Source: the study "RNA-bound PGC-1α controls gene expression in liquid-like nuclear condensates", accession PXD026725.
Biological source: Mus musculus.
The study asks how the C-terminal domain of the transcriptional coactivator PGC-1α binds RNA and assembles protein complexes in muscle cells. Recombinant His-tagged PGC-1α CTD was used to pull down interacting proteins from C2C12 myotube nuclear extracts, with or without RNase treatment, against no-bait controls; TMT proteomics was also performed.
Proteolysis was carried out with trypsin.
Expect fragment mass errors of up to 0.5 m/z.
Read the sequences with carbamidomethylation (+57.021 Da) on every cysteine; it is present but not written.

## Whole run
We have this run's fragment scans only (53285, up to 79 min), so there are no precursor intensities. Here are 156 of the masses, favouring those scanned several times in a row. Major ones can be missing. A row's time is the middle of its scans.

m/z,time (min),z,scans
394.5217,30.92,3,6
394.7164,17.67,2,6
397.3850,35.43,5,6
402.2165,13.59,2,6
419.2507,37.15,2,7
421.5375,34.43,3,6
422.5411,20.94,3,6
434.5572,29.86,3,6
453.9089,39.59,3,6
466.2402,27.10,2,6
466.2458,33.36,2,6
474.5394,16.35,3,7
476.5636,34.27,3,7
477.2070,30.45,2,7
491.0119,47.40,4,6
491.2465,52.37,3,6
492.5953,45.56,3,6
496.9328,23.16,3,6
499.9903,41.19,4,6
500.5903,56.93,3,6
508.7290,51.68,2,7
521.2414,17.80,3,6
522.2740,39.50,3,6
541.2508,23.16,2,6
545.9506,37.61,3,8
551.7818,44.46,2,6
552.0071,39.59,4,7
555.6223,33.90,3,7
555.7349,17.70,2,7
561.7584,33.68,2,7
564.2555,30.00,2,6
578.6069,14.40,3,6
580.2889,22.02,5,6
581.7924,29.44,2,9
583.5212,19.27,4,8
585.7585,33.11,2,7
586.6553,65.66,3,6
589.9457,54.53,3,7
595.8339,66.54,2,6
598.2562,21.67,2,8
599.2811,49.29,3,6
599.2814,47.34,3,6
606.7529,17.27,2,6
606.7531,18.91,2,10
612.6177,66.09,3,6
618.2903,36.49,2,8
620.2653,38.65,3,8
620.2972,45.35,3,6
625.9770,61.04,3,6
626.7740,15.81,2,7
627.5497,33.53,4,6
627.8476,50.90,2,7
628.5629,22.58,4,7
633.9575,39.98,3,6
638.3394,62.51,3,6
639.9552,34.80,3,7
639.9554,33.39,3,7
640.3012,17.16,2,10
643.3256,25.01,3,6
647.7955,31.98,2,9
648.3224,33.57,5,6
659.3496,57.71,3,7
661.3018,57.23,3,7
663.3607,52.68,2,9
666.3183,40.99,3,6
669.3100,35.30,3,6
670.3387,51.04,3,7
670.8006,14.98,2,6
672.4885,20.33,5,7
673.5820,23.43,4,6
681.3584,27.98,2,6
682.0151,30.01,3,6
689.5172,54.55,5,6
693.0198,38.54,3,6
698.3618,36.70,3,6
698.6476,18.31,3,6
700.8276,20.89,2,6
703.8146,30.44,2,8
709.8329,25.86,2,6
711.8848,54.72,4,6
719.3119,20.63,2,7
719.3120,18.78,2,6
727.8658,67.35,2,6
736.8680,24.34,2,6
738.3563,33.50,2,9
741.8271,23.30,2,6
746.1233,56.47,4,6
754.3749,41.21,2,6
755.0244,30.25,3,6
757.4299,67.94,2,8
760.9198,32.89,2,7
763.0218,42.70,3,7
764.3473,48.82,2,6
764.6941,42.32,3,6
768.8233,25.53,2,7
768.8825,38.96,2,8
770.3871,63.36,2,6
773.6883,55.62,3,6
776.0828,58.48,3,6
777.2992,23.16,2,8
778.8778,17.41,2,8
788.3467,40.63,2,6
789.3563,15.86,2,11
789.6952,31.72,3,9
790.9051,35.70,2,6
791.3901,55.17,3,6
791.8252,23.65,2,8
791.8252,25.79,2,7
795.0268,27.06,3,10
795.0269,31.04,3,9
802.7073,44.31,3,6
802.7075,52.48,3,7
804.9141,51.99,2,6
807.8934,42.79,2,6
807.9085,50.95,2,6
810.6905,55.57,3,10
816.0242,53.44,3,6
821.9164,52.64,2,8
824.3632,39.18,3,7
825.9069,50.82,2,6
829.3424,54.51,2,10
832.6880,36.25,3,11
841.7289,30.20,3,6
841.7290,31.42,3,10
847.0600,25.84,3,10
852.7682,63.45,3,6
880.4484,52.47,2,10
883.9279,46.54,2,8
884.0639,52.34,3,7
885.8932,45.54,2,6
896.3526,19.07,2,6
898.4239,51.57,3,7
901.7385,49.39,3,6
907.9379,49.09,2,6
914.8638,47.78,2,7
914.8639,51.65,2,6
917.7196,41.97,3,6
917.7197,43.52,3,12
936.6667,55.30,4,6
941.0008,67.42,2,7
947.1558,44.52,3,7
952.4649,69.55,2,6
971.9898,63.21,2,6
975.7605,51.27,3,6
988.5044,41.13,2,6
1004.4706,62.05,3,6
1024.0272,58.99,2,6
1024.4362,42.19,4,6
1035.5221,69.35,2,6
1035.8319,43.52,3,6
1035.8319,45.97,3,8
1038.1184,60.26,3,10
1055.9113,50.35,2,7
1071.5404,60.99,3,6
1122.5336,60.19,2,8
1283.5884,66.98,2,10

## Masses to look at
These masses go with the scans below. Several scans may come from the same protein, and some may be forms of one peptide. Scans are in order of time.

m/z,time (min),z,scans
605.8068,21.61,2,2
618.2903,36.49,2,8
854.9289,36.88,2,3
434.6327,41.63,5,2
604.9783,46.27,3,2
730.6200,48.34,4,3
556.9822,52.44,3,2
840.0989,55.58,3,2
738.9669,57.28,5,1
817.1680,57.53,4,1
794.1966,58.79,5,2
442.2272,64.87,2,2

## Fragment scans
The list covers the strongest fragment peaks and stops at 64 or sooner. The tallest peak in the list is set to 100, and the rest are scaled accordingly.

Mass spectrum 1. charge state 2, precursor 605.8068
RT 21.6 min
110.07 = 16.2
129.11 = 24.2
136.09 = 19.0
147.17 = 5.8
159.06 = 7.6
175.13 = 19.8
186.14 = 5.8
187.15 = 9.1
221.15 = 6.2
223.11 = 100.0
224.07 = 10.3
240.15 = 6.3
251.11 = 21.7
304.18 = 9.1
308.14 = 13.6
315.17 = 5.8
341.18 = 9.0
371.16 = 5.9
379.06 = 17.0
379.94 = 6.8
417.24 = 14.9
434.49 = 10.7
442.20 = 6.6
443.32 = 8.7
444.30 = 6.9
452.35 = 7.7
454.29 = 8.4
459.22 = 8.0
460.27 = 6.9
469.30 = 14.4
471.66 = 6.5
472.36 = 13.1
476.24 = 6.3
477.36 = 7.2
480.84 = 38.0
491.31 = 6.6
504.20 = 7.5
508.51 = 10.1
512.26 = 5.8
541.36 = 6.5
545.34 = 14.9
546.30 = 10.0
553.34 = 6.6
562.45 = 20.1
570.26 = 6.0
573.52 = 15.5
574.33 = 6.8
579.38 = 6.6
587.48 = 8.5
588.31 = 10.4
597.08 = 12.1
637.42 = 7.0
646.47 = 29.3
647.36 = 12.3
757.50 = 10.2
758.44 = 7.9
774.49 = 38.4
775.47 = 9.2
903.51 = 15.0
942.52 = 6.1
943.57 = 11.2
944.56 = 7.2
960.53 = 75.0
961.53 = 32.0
Peak labels: 175.13 -> y1 +R | 304.18 -> y2 +E | 417.24 -> y3 +I | 545.34 -> y4 +K | 646.47 -> y5 +T | 774.49 -> y6 +Q | 903.51 -> y7 +E | 452.35 -> y7^2 | 960.53 -> y8 +G | 480.84 -> y8^2 | 562.45 -> y9^2 +Y | 251.11 -> b2 +SY | 308.14 -> b3 +G | 454.29 -> b8^2 | 942.52 -> y8-18 | 553.34 -> y9-18^2 | 223.11 -> a2 | 597.08 -> parent-18^2 | 136.09 -> imm. Y | 647.36 -> y5 13C | 775.47 -> y6 13C | 961.53 -> y8 13C
Call: SYGEQTKIER (almost certain)
From: Insulin-like growth factor-binding protein 5 (Igfbp5, Q07079)

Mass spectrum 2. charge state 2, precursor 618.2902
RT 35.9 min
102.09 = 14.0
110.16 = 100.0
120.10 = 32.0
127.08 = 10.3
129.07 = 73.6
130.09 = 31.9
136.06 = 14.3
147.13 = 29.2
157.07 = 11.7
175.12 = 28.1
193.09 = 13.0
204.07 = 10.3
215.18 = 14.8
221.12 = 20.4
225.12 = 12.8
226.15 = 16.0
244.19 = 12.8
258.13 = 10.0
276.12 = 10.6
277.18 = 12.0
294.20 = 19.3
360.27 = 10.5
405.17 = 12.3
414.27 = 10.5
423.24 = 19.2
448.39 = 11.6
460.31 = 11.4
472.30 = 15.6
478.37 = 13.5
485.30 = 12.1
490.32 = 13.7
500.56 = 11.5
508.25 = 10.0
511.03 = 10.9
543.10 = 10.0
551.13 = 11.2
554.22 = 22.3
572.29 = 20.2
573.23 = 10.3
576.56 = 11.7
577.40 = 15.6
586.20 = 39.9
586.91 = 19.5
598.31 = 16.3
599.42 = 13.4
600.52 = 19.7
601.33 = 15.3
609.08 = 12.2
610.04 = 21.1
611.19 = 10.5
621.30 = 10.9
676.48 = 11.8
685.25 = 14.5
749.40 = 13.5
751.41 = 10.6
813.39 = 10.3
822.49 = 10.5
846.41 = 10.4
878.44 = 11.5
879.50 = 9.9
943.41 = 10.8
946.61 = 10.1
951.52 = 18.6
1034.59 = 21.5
Peak labels: 147.13 -> y1 +K | 294.20 -> y2 +F | 423.24 -> y3 +E | 751.41 -> y6 +SLQ | 822.49 -> y7 +A | 951.52 -> y8 +E | 414.27 -> b3 +HM(+15.99)E | 485.30 -> b4 +A | 572.29 -> b5 +S | 685.25 -> b6 +L | 813.39 -> b7 +Q | 129.07 -> y1-18 | 277.18 -> y2-17 | 554.22 -> b5-18 | 120.10 -> imm. F
Call: HM(+15.99)EASLQEFK (almost certain)
From: Insulin-like growth factor-binding protein 5 (Igfbp5, Q07079)

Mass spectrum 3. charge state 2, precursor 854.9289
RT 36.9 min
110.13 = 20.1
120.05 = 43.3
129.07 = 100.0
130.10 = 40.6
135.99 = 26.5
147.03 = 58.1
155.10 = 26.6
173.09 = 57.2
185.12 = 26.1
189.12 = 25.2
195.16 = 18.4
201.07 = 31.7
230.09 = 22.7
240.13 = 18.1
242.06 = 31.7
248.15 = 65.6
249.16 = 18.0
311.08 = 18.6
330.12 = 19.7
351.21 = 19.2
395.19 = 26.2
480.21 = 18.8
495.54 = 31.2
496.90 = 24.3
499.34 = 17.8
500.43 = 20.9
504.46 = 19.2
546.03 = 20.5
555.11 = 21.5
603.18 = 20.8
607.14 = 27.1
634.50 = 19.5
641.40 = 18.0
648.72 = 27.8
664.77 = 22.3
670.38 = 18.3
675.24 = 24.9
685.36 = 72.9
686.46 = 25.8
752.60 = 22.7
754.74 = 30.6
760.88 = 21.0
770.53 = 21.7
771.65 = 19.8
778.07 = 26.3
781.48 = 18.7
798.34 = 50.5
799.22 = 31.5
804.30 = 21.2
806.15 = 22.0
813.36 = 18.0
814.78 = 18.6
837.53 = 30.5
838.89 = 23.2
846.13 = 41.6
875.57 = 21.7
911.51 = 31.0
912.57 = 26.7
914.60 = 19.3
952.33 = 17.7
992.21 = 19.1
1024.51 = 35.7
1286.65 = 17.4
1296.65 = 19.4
Peak labels: 147.03 -> y1 +K | 248.15 -> y2 +T | 395.19 -> y3 +F | 670.38 -> y6 +SST | 911.51 -> y9 +PGS | 1024.51 -> y10 +L | 760.88 -> y15^2 | 804.30 -> y16^2 +S | 189.12 -> b2 +TS | 499.34 -> b5 +PGR | 685.36 -> b7 +AD | 798.34 -> b8 +L | 952.33 -> b10 +PG | 129.07 -> y1-18 | 230.09 -> y2-18 | 1296.65 -> b14-18 | 1286.65 -> a14 | 846.13 -> parent-18^2 | 120.05 -> imm. F | 686.46 -> b7 13C | 799.22 -> b8 13C
Call: TSPGRADLPGSSSTFTK (almost certain)
From: Sorbin and SH3 domain-containing protein 2 (Sorbs2, Q3UTJ2)

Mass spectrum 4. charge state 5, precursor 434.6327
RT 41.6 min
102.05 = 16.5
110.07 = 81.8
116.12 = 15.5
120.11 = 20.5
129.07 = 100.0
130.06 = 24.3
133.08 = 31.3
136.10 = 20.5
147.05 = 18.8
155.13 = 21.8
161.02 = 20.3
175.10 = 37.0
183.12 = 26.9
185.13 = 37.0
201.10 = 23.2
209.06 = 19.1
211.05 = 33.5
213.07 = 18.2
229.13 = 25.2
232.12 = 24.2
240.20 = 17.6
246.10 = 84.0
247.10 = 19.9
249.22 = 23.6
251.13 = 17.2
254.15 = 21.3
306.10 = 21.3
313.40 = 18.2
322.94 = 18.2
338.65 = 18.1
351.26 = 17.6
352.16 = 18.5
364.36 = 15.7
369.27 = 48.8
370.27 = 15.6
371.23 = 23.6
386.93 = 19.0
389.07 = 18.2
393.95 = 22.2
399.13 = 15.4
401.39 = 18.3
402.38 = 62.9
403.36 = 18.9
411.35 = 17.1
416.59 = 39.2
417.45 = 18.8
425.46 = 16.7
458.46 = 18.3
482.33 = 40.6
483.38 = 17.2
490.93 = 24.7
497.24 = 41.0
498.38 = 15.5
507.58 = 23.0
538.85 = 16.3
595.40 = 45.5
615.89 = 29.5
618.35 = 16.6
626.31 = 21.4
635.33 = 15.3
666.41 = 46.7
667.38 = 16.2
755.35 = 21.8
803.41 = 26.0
Peak labels: 175.10 -> y1 +R | 232.12 -> y2 +G | 369.27 -> y3 +H | 185.13 -> y3^2 | 482.33 -> y4 +L | 595.40 -> y5 +L | 666.41 -> y6 +A | 803.41 -> y7 +H | 402.38 -> y7^2 | 507.58 -> y9^2 +PL | 371.23 -> b3 +CLP | 352.16 -> y3-17 | 133.08 -> a1 | 246.10 -> a2 | 110.07 -> imm. H | 370.27 -> y3 13C | 483.38 -> y4 13C | 667.38 -> y6 13C
Call: CLPRQDEEKPLHALLHGR (almost certain)
From: Insulin-like growth factor-binding protein 5 (Igfbp5, Q07079)

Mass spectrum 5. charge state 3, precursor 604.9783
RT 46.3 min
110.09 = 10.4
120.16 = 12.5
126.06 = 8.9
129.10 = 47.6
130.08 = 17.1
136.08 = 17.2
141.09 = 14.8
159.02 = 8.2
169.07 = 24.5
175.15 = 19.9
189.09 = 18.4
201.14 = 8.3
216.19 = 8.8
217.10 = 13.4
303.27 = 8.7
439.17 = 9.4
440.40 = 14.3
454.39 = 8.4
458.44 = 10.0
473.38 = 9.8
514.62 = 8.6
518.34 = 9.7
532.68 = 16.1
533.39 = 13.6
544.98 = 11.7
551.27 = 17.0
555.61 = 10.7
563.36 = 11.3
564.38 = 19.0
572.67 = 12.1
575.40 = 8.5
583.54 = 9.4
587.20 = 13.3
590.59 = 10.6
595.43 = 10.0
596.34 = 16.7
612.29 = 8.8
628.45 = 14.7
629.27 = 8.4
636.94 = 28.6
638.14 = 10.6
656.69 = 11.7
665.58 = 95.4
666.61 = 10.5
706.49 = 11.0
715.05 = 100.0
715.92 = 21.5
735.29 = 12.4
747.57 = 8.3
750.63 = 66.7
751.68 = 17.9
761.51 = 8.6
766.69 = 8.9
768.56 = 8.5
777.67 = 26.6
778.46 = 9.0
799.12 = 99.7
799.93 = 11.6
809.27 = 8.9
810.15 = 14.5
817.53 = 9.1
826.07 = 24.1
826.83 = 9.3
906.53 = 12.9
Peak labels: 175.15 -> y1 +R | 564.38 -> y5 | 906.53 -> y9 | 636.94 -> y12^2 +PLR | 665.58 -> y13^2 +G | 715.05 -> y14^2 +V | 750.63 -> y15^2 +A | 799.12 -> y16^2 +P | 217.10 -> b2 +SE | 189.09 -> a2
Call: SEPAVGPLRGLGDQSSSR (almost certain)
From: Sorbin and SH3 domain-containing protein 2 (Sorbs2, Q3UTJ2)

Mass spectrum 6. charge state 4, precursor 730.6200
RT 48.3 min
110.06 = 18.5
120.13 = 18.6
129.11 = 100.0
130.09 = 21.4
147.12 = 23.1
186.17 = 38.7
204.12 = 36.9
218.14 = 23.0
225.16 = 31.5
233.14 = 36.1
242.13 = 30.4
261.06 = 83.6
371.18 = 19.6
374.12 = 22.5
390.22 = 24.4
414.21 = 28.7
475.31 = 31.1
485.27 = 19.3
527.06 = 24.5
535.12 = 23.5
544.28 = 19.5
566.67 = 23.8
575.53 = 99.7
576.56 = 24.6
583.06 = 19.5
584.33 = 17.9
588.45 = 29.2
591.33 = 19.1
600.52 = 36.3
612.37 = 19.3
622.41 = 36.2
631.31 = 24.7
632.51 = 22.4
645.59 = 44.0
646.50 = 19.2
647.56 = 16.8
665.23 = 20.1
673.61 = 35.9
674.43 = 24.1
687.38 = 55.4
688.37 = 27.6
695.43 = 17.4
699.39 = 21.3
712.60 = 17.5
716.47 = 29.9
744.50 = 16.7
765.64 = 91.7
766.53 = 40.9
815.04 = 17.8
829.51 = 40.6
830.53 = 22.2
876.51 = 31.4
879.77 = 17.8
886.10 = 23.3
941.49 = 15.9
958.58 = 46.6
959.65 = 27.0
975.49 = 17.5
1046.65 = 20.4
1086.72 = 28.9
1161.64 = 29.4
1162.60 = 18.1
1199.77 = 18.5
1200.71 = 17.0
Peak labels: 622.41 -> y5 | 527.06 -> y9^2 | 575.53 -> y10^2 +P | 673.61 -> y12^2 +PV | 765.64 -> y14^2 +PS | 815.04 -> y15^2 +V | 879.77 -> y16^2 +E | 225.16 -> b2 +SH | 1161.64 -> b11 | 695.43 -> b13^2 +EV | 876.51 -> b17-18^2 | 110.06 -> imm. H | 120.13 -> imm. F | 1162.60 -> b11 13C
Call: SHSDN(+0.98)GTDAFKEVPSPVPPPHVPPRPR picked at isotope +1 (highly likely)
From: Sorbin and SH3 domain-containing protein 2 (Sorbs2, Q3UTJ2)

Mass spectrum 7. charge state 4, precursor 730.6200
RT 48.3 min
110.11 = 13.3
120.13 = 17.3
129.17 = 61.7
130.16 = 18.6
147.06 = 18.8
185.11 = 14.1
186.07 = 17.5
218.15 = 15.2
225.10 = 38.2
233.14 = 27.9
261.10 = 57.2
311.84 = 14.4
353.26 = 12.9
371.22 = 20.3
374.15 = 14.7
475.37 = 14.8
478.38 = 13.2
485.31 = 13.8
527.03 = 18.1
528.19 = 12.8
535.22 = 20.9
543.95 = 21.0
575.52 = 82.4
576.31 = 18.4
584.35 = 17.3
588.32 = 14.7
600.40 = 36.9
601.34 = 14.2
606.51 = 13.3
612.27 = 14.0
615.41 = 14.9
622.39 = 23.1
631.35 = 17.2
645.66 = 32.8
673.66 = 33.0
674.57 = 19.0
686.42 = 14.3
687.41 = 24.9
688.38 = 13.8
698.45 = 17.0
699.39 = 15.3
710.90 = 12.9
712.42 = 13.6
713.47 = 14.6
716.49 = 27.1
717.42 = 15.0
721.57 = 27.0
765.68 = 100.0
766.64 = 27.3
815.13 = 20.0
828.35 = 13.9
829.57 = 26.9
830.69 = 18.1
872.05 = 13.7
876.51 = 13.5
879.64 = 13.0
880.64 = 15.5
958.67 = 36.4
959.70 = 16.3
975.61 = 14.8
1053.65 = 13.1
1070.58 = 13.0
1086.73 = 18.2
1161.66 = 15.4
Peak labels: 622.39 -> y5 | 721.57 -> y6 +V | 527.03 -> y9^2 +PPH | 575.52 -> y10^2 +P | 673.66 -> y12^2 +PV | 765.68 -> y14^2 +PS | 543.95 -> y15^3 +V | 879.64 -> y16^2 +E | 225.10 -> b2 +SH | 1161.66 -> b11 | 645.66 -> b12^2 +E | 686.42 -> b13-18^2 | 876.51 -> b17-18^2 | 478.38 -> y8^2 or y13^3 | 815.13 -> y15^2 or b8 | 110.11 -> imm. H | 120.13 -> imm. F
Call: SHSDN(+0.98)GTDAFKEVPSPVPPPHVPPRPR picked at isotope +1 (highly likely)
From: Sorbin and SH3 domain-containing protein 2 (Sorbs2, Q3UTJ2)

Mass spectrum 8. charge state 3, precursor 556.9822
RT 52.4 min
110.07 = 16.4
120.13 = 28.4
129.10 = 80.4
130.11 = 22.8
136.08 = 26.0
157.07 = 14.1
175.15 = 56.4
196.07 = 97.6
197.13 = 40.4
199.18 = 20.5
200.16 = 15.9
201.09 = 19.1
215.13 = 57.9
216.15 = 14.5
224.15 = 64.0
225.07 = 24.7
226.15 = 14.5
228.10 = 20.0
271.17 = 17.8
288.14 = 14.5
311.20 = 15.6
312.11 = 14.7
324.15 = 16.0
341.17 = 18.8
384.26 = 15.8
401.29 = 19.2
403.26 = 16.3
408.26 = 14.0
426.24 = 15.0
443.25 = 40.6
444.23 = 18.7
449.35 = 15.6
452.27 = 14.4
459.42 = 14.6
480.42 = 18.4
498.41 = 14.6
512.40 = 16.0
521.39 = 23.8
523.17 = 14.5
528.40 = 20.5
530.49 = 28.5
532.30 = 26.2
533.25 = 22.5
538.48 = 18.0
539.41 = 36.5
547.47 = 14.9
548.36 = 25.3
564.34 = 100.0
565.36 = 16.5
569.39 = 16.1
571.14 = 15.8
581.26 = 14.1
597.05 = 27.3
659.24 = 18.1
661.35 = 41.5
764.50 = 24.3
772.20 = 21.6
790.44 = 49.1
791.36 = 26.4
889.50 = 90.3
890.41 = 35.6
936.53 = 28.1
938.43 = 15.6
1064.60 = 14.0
Peak labels: 175.15 -> y1 +R | 288.14 -> y2 +L | 401.29 -> y3 +I | 564.34 -> y4 +Y | 764.50 -> y6 +TV | 936.53 -> y8 +GD | 1064.60 -> y9 +K | 597.05 -> y10^2 +K | 790.44 -> b7 | 157.07 -> y1-18 | 271.17 -> y2-17 | 384.26 -> y3-17 | 215.13 -> a2 | 120.13 -> imm. F | 136.08 -> imm. Y | 565.36 -> y4 13C | 791.36 -> b7 13C
Call: ELSFKKGDTVYILR (almost certain)
From: Sorbin and SH3 domain-containing protein 2 (Sorbs2, Q3UTJ2)

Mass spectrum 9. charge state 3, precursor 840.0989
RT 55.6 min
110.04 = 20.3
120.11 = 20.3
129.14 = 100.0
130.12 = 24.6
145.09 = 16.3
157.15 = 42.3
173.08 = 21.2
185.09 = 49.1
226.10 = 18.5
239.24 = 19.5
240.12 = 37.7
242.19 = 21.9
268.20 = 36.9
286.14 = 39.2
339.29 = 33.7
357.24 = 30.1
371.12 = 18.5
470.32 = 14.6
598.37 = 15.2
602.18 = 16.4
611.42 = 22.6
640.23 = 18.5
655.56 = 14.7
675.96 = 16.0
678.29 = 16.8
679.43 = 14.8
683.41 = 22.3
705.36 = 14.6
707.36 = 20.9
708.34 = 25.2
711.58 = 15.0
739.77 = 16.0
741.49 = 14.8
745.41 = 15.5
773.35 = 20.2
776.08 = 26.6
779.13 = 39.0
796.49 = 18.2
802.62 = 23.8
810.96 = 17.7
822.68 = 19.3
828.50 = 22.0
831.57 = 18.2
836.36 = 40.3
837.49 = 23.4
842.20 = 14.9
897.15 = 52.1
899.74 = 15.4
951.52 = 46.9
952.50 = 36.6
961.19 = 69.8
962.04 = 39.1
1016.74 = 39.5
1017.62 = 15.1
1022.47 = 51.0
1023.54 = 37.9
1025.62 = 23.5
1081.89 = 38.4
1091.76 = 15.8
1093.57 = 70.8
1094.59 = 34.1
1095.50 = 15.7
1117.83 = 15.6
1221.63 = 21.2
Peak labels: -
Call: unidentified

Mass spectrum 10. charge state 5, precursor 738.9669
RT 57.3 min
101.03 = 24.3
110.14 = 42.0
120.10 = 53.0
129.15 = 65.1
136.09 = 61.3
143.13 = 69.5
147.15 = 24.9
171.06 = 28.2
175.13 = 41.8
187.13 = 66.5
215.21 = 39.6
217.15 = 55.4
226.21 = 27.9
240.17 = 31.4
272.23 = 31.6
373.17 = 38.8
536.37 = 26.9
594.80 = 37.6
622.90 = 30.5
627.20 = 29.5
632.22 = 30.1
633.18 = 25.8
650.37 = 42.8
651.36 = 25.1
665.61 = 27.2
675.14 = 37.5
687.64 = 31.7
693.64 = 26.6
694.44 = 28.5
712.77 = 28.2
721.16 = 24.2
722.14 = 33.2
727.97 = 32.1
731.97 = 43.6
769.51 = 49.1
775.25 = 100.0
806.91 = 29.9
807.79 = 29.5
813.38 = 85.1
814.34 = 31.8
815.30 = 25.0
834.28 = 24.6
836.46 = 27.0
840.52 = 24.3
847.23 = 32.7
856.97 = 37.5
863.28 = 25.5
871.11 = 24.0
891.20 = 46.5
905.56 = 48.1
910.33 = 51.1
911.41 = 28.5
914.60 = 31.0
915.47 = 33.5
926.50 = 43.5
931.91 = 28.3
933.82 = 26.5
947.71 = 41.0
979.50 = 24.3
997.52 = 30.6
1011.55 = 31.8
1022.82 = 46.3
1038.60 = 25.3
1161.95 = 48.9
Peak labels: 175.13 -> y1 +R | 272.23 -> y2 +P | 373.17 -> y3 +T | 536.37 -> y4 +Y | 650.37 -> y5 +N | 813.38 -> y6 +Y | 926.50 -> y7 +L | 997.52 -> y8 +A | 806.91 -> y14^2 | 215.21 -> b2 +TL | 769.51 -> b14^2 | 834.28 -> b15^2 +E | 891.20 -> b16^2 +N | 947.71 -> b17^2 +I | 1011.55 -> b18^2 +Q | 712.77 -> b20^3 +GG | 731.97 -> b21^3 +G | 1161.95 -> b22^2 +E | 979.50 -> y8-18 | 187.13 -> a2 | 110.14 -> imm. H | 120.10 -> imm. F | 136.09 -> imm. Y | 814.34 -> y6 13C
Call: TLSSNKPQRPGFSHENIQGGGEPFQALYNYTPR (almost certain)
From: Sorbin and SH3 domain-containing protein 2 (Sorbs2, Q3UTJ2)

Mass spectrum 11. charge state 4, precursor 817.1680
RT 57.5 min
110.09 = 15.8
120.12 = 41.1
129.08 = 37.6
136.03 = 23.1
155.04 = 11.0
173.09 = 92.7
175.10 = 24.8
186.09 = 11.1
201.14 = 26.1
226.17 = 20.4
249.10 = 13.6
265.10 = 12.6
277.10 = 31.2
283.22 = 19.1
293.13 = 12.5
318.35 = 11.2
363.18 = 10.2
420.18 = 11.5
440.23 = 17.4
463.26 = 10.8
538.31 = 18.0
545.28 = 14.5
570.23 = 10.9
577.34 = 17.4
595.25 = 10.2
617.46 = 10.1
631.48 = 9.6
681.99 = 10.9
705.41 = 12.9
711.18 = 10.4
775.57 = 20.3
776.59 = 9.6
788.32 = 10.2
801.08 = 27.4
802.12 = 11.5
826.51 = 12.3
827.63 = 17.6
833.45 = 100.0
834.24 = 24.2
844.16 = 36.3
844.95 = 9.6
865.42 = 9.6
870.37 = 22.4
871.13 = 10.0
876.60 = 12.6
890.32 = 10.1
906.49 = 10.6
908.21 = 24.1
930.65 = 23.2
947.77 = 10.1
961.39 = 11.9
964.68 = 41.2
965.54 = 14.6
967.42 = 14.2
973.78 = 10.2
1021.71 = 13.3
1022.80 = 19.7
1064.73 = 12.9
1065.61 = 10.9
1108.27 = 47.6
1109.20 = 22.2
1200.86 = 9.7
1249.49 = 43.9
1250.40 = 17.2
Peak labels: 175.10 -> y1 +R | 577.34 -> y5 | 705.41 -> y6 +Q | 711.18 -> y12^2 | 775.57 -> y13^2 +E | 844.16 -> y14^2 +H | 908.21 -> y15^2 +Q | 964.68 -> y16^2 +L | 1064.73 -> y18^2 +SI | 1108.27 -> y19^2 +S | 1200.86 -> y21^2 +GK | 801.08 -> y21^3 | 1249.49 -> y22^2 +P | 833.45 -> y22^3 | 930.65 -> y24^3 +YE | 973.78 -> y25^3 +E | 1022.80 -> y26^3 +F | 201.14 -> b2 +SI | 173.09 -> a2 | 110.09 -> imm. H | 120.12 -> imm. F | 136.03 -> imm. Y
Call: SIFEYEPGKSSILQHERPVSIYQSSIDR (almost certain)
From: Sorbin and SH3 domain-containing protein 2 (Sorbs2, Q3UTJ2)

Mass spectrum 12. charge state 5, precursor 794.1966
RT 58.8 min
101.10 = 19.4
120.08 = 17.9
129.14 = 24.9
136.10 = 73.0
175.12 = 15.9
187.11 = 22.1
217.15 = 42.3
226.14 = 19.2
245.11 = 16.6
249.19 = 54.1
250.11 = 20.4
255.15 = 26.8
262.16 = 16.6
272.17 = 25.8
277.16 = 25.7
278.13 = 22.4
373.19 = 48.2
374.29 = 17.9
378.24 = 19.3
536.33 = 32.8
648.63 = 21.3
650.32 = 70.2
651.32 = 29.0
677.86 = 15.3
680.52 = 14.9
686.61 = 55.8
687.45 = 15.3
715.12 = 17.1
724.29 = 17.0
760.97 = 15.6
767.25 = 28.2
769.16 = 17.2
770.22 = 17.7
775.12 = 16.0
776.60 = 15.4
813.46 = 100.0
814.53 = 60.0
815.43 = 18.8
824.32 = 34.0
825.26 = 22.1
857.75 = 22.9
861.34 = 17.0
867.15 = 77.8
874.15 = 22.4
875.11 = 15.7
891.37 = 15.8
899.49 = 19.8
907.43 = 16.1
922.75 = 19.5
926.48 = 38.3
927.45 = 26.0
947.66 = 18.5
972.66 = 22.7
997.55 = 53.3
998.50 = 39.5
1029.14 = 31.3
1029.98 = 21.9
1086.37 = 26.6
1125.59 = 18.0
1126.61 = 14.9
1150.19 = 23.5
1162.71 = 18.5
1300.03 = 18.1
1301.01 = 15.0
Against scan 10, the neutral mass is about 276.15 Da heavier. The peaks in common include scan 10's y1, y2, y3, y4, y5, y6, y7 and y8. Moved by the same mass, divided by the ion's charge: that scan's b16^2 to 1029.14 (b18^2 here), b22^2 to 1300.03 (b24^2 here).
Peak labels: 175.12 -> y1 +R | 272.17 -> y2 +P | 373.19 -> y3 +T | 187.11 -> y3^2 | 536.33 -> y4 +Y | 650.32 -> y5 +N | 813.46 -> y6 +Y | 926.48 -> y7 +L | 997.55 -> y8 +A | 1125.59 -> y9 +Q | 277.16 -> b2 +IY | 378.24 -> b3 +T | 648.63 -> b17^3 | 1029.14 -> b18^2 +N | 686.61 -> b18^3 | 724.29 -> b19^3 +I | 1300.03 -> b24^2 | 867.15 -> b24^3 | 255.15 -> y2-17 | 249.19 -> a2 | 899.49 -> y16^2 or b25^3 | 907.43 -> b8 or b16^2 | 120.08 -> imm. F | 136.10 -> imm. Y | 651.32 -> y5 13C | 814.53 -> y6 13C | 927.45 -> y7 13C | 998.50 -> y8 13C | 1126.61 -> y9 13C
Call: IYTLSSNKPQRPGFSHENIQGGGEPFQALYNYTPR (almost certain)
From: Sorbin and SH3 domain-containing protein 2 (Sorbs2, Q3UTJ2)

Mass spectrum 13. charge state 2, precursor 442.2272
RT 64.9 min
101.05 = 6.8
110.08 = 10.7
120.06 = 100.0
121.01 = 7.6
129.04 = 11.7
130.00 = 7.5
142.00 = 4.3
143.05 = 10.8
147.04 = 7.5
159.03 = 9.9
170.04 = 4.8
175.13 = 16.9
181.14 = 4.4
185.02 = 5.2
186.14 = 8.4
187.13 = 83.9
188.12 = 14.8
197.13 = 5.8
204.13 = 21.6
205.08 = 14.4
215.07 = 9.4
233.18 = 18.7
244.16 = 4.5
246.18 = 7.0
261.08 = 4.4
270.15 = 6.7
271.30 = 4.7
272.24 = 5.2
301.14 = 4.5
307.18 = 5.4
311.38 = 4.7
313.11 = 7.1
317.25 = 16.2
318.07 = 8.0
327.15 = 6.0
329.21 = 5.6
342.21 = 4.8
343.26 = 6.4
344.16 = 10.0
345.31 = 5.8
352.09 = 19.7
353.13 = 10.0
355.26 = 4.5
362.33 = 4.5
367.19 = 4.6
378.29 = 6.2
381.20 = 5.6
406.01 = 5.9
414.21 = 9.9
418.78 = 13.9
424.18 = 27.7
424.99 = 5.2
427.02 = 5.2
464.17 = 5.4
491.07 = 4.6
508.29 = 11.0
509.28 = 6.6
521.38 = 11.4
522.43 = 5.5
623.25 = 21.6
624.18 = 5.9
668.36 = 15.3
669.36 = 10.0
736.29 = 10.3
Peak labels: -
Call: no peptide assigned

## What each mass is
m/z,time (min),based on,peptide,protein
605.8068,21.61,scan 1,SYGEQTKIER,Igfbp5
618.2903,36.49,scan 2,HM(+15.99)EASLQEFK,Igfbp5
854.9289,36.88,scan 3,TSPGRADLPGSSSTFTK,Sorbs2
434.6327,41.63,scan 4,CLPRQDEEKPLHALLHGR,Igfbp5
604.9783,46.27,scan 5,SEPAVGPLRGLGDQSSSR,Sorbs2
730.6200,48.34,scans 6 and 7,SHSDN(+0.98)GTDAFKEVPSPVPPPHVPPRPR picked at isotope +1,Sorbs2
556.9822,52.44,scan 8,ELSFKKGDTVYILR,Sorbs2
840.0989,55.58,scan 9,unlabelled,-
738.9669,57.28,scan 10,TLSSNKPQRPGFSHENIQGGGEPFQALYNYTPR,Sorbs2
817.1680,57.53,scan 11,SIFEYEPGKSSILQHERPVSIYQSSIDR,Sorbs2
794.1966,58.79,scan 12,IYTLSSNKPQRPGFSHENIQGGGEPFQALYNYTPR,Sorbs2
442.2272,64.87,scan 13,unlabelled,-

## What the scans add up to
- Scans 1, 2 and 4: 3 peptides of Insulin-like growth factor-binding protein 5 (Igfbp5, Q07079). These scans cover residues 79-96, 104-113 and 194-203 of its 271 residues.
- Scans 3, 5, 6, 7, 8, 10, 11 and 12: 7 peptides of Sorbin and SH3 domain-containing protein 2 (Sorbs2, Q3UTJ2). These scans cover residues 237-263, 291-318, 339-373, 961-974 and 1101-1135 of its 1180 residues.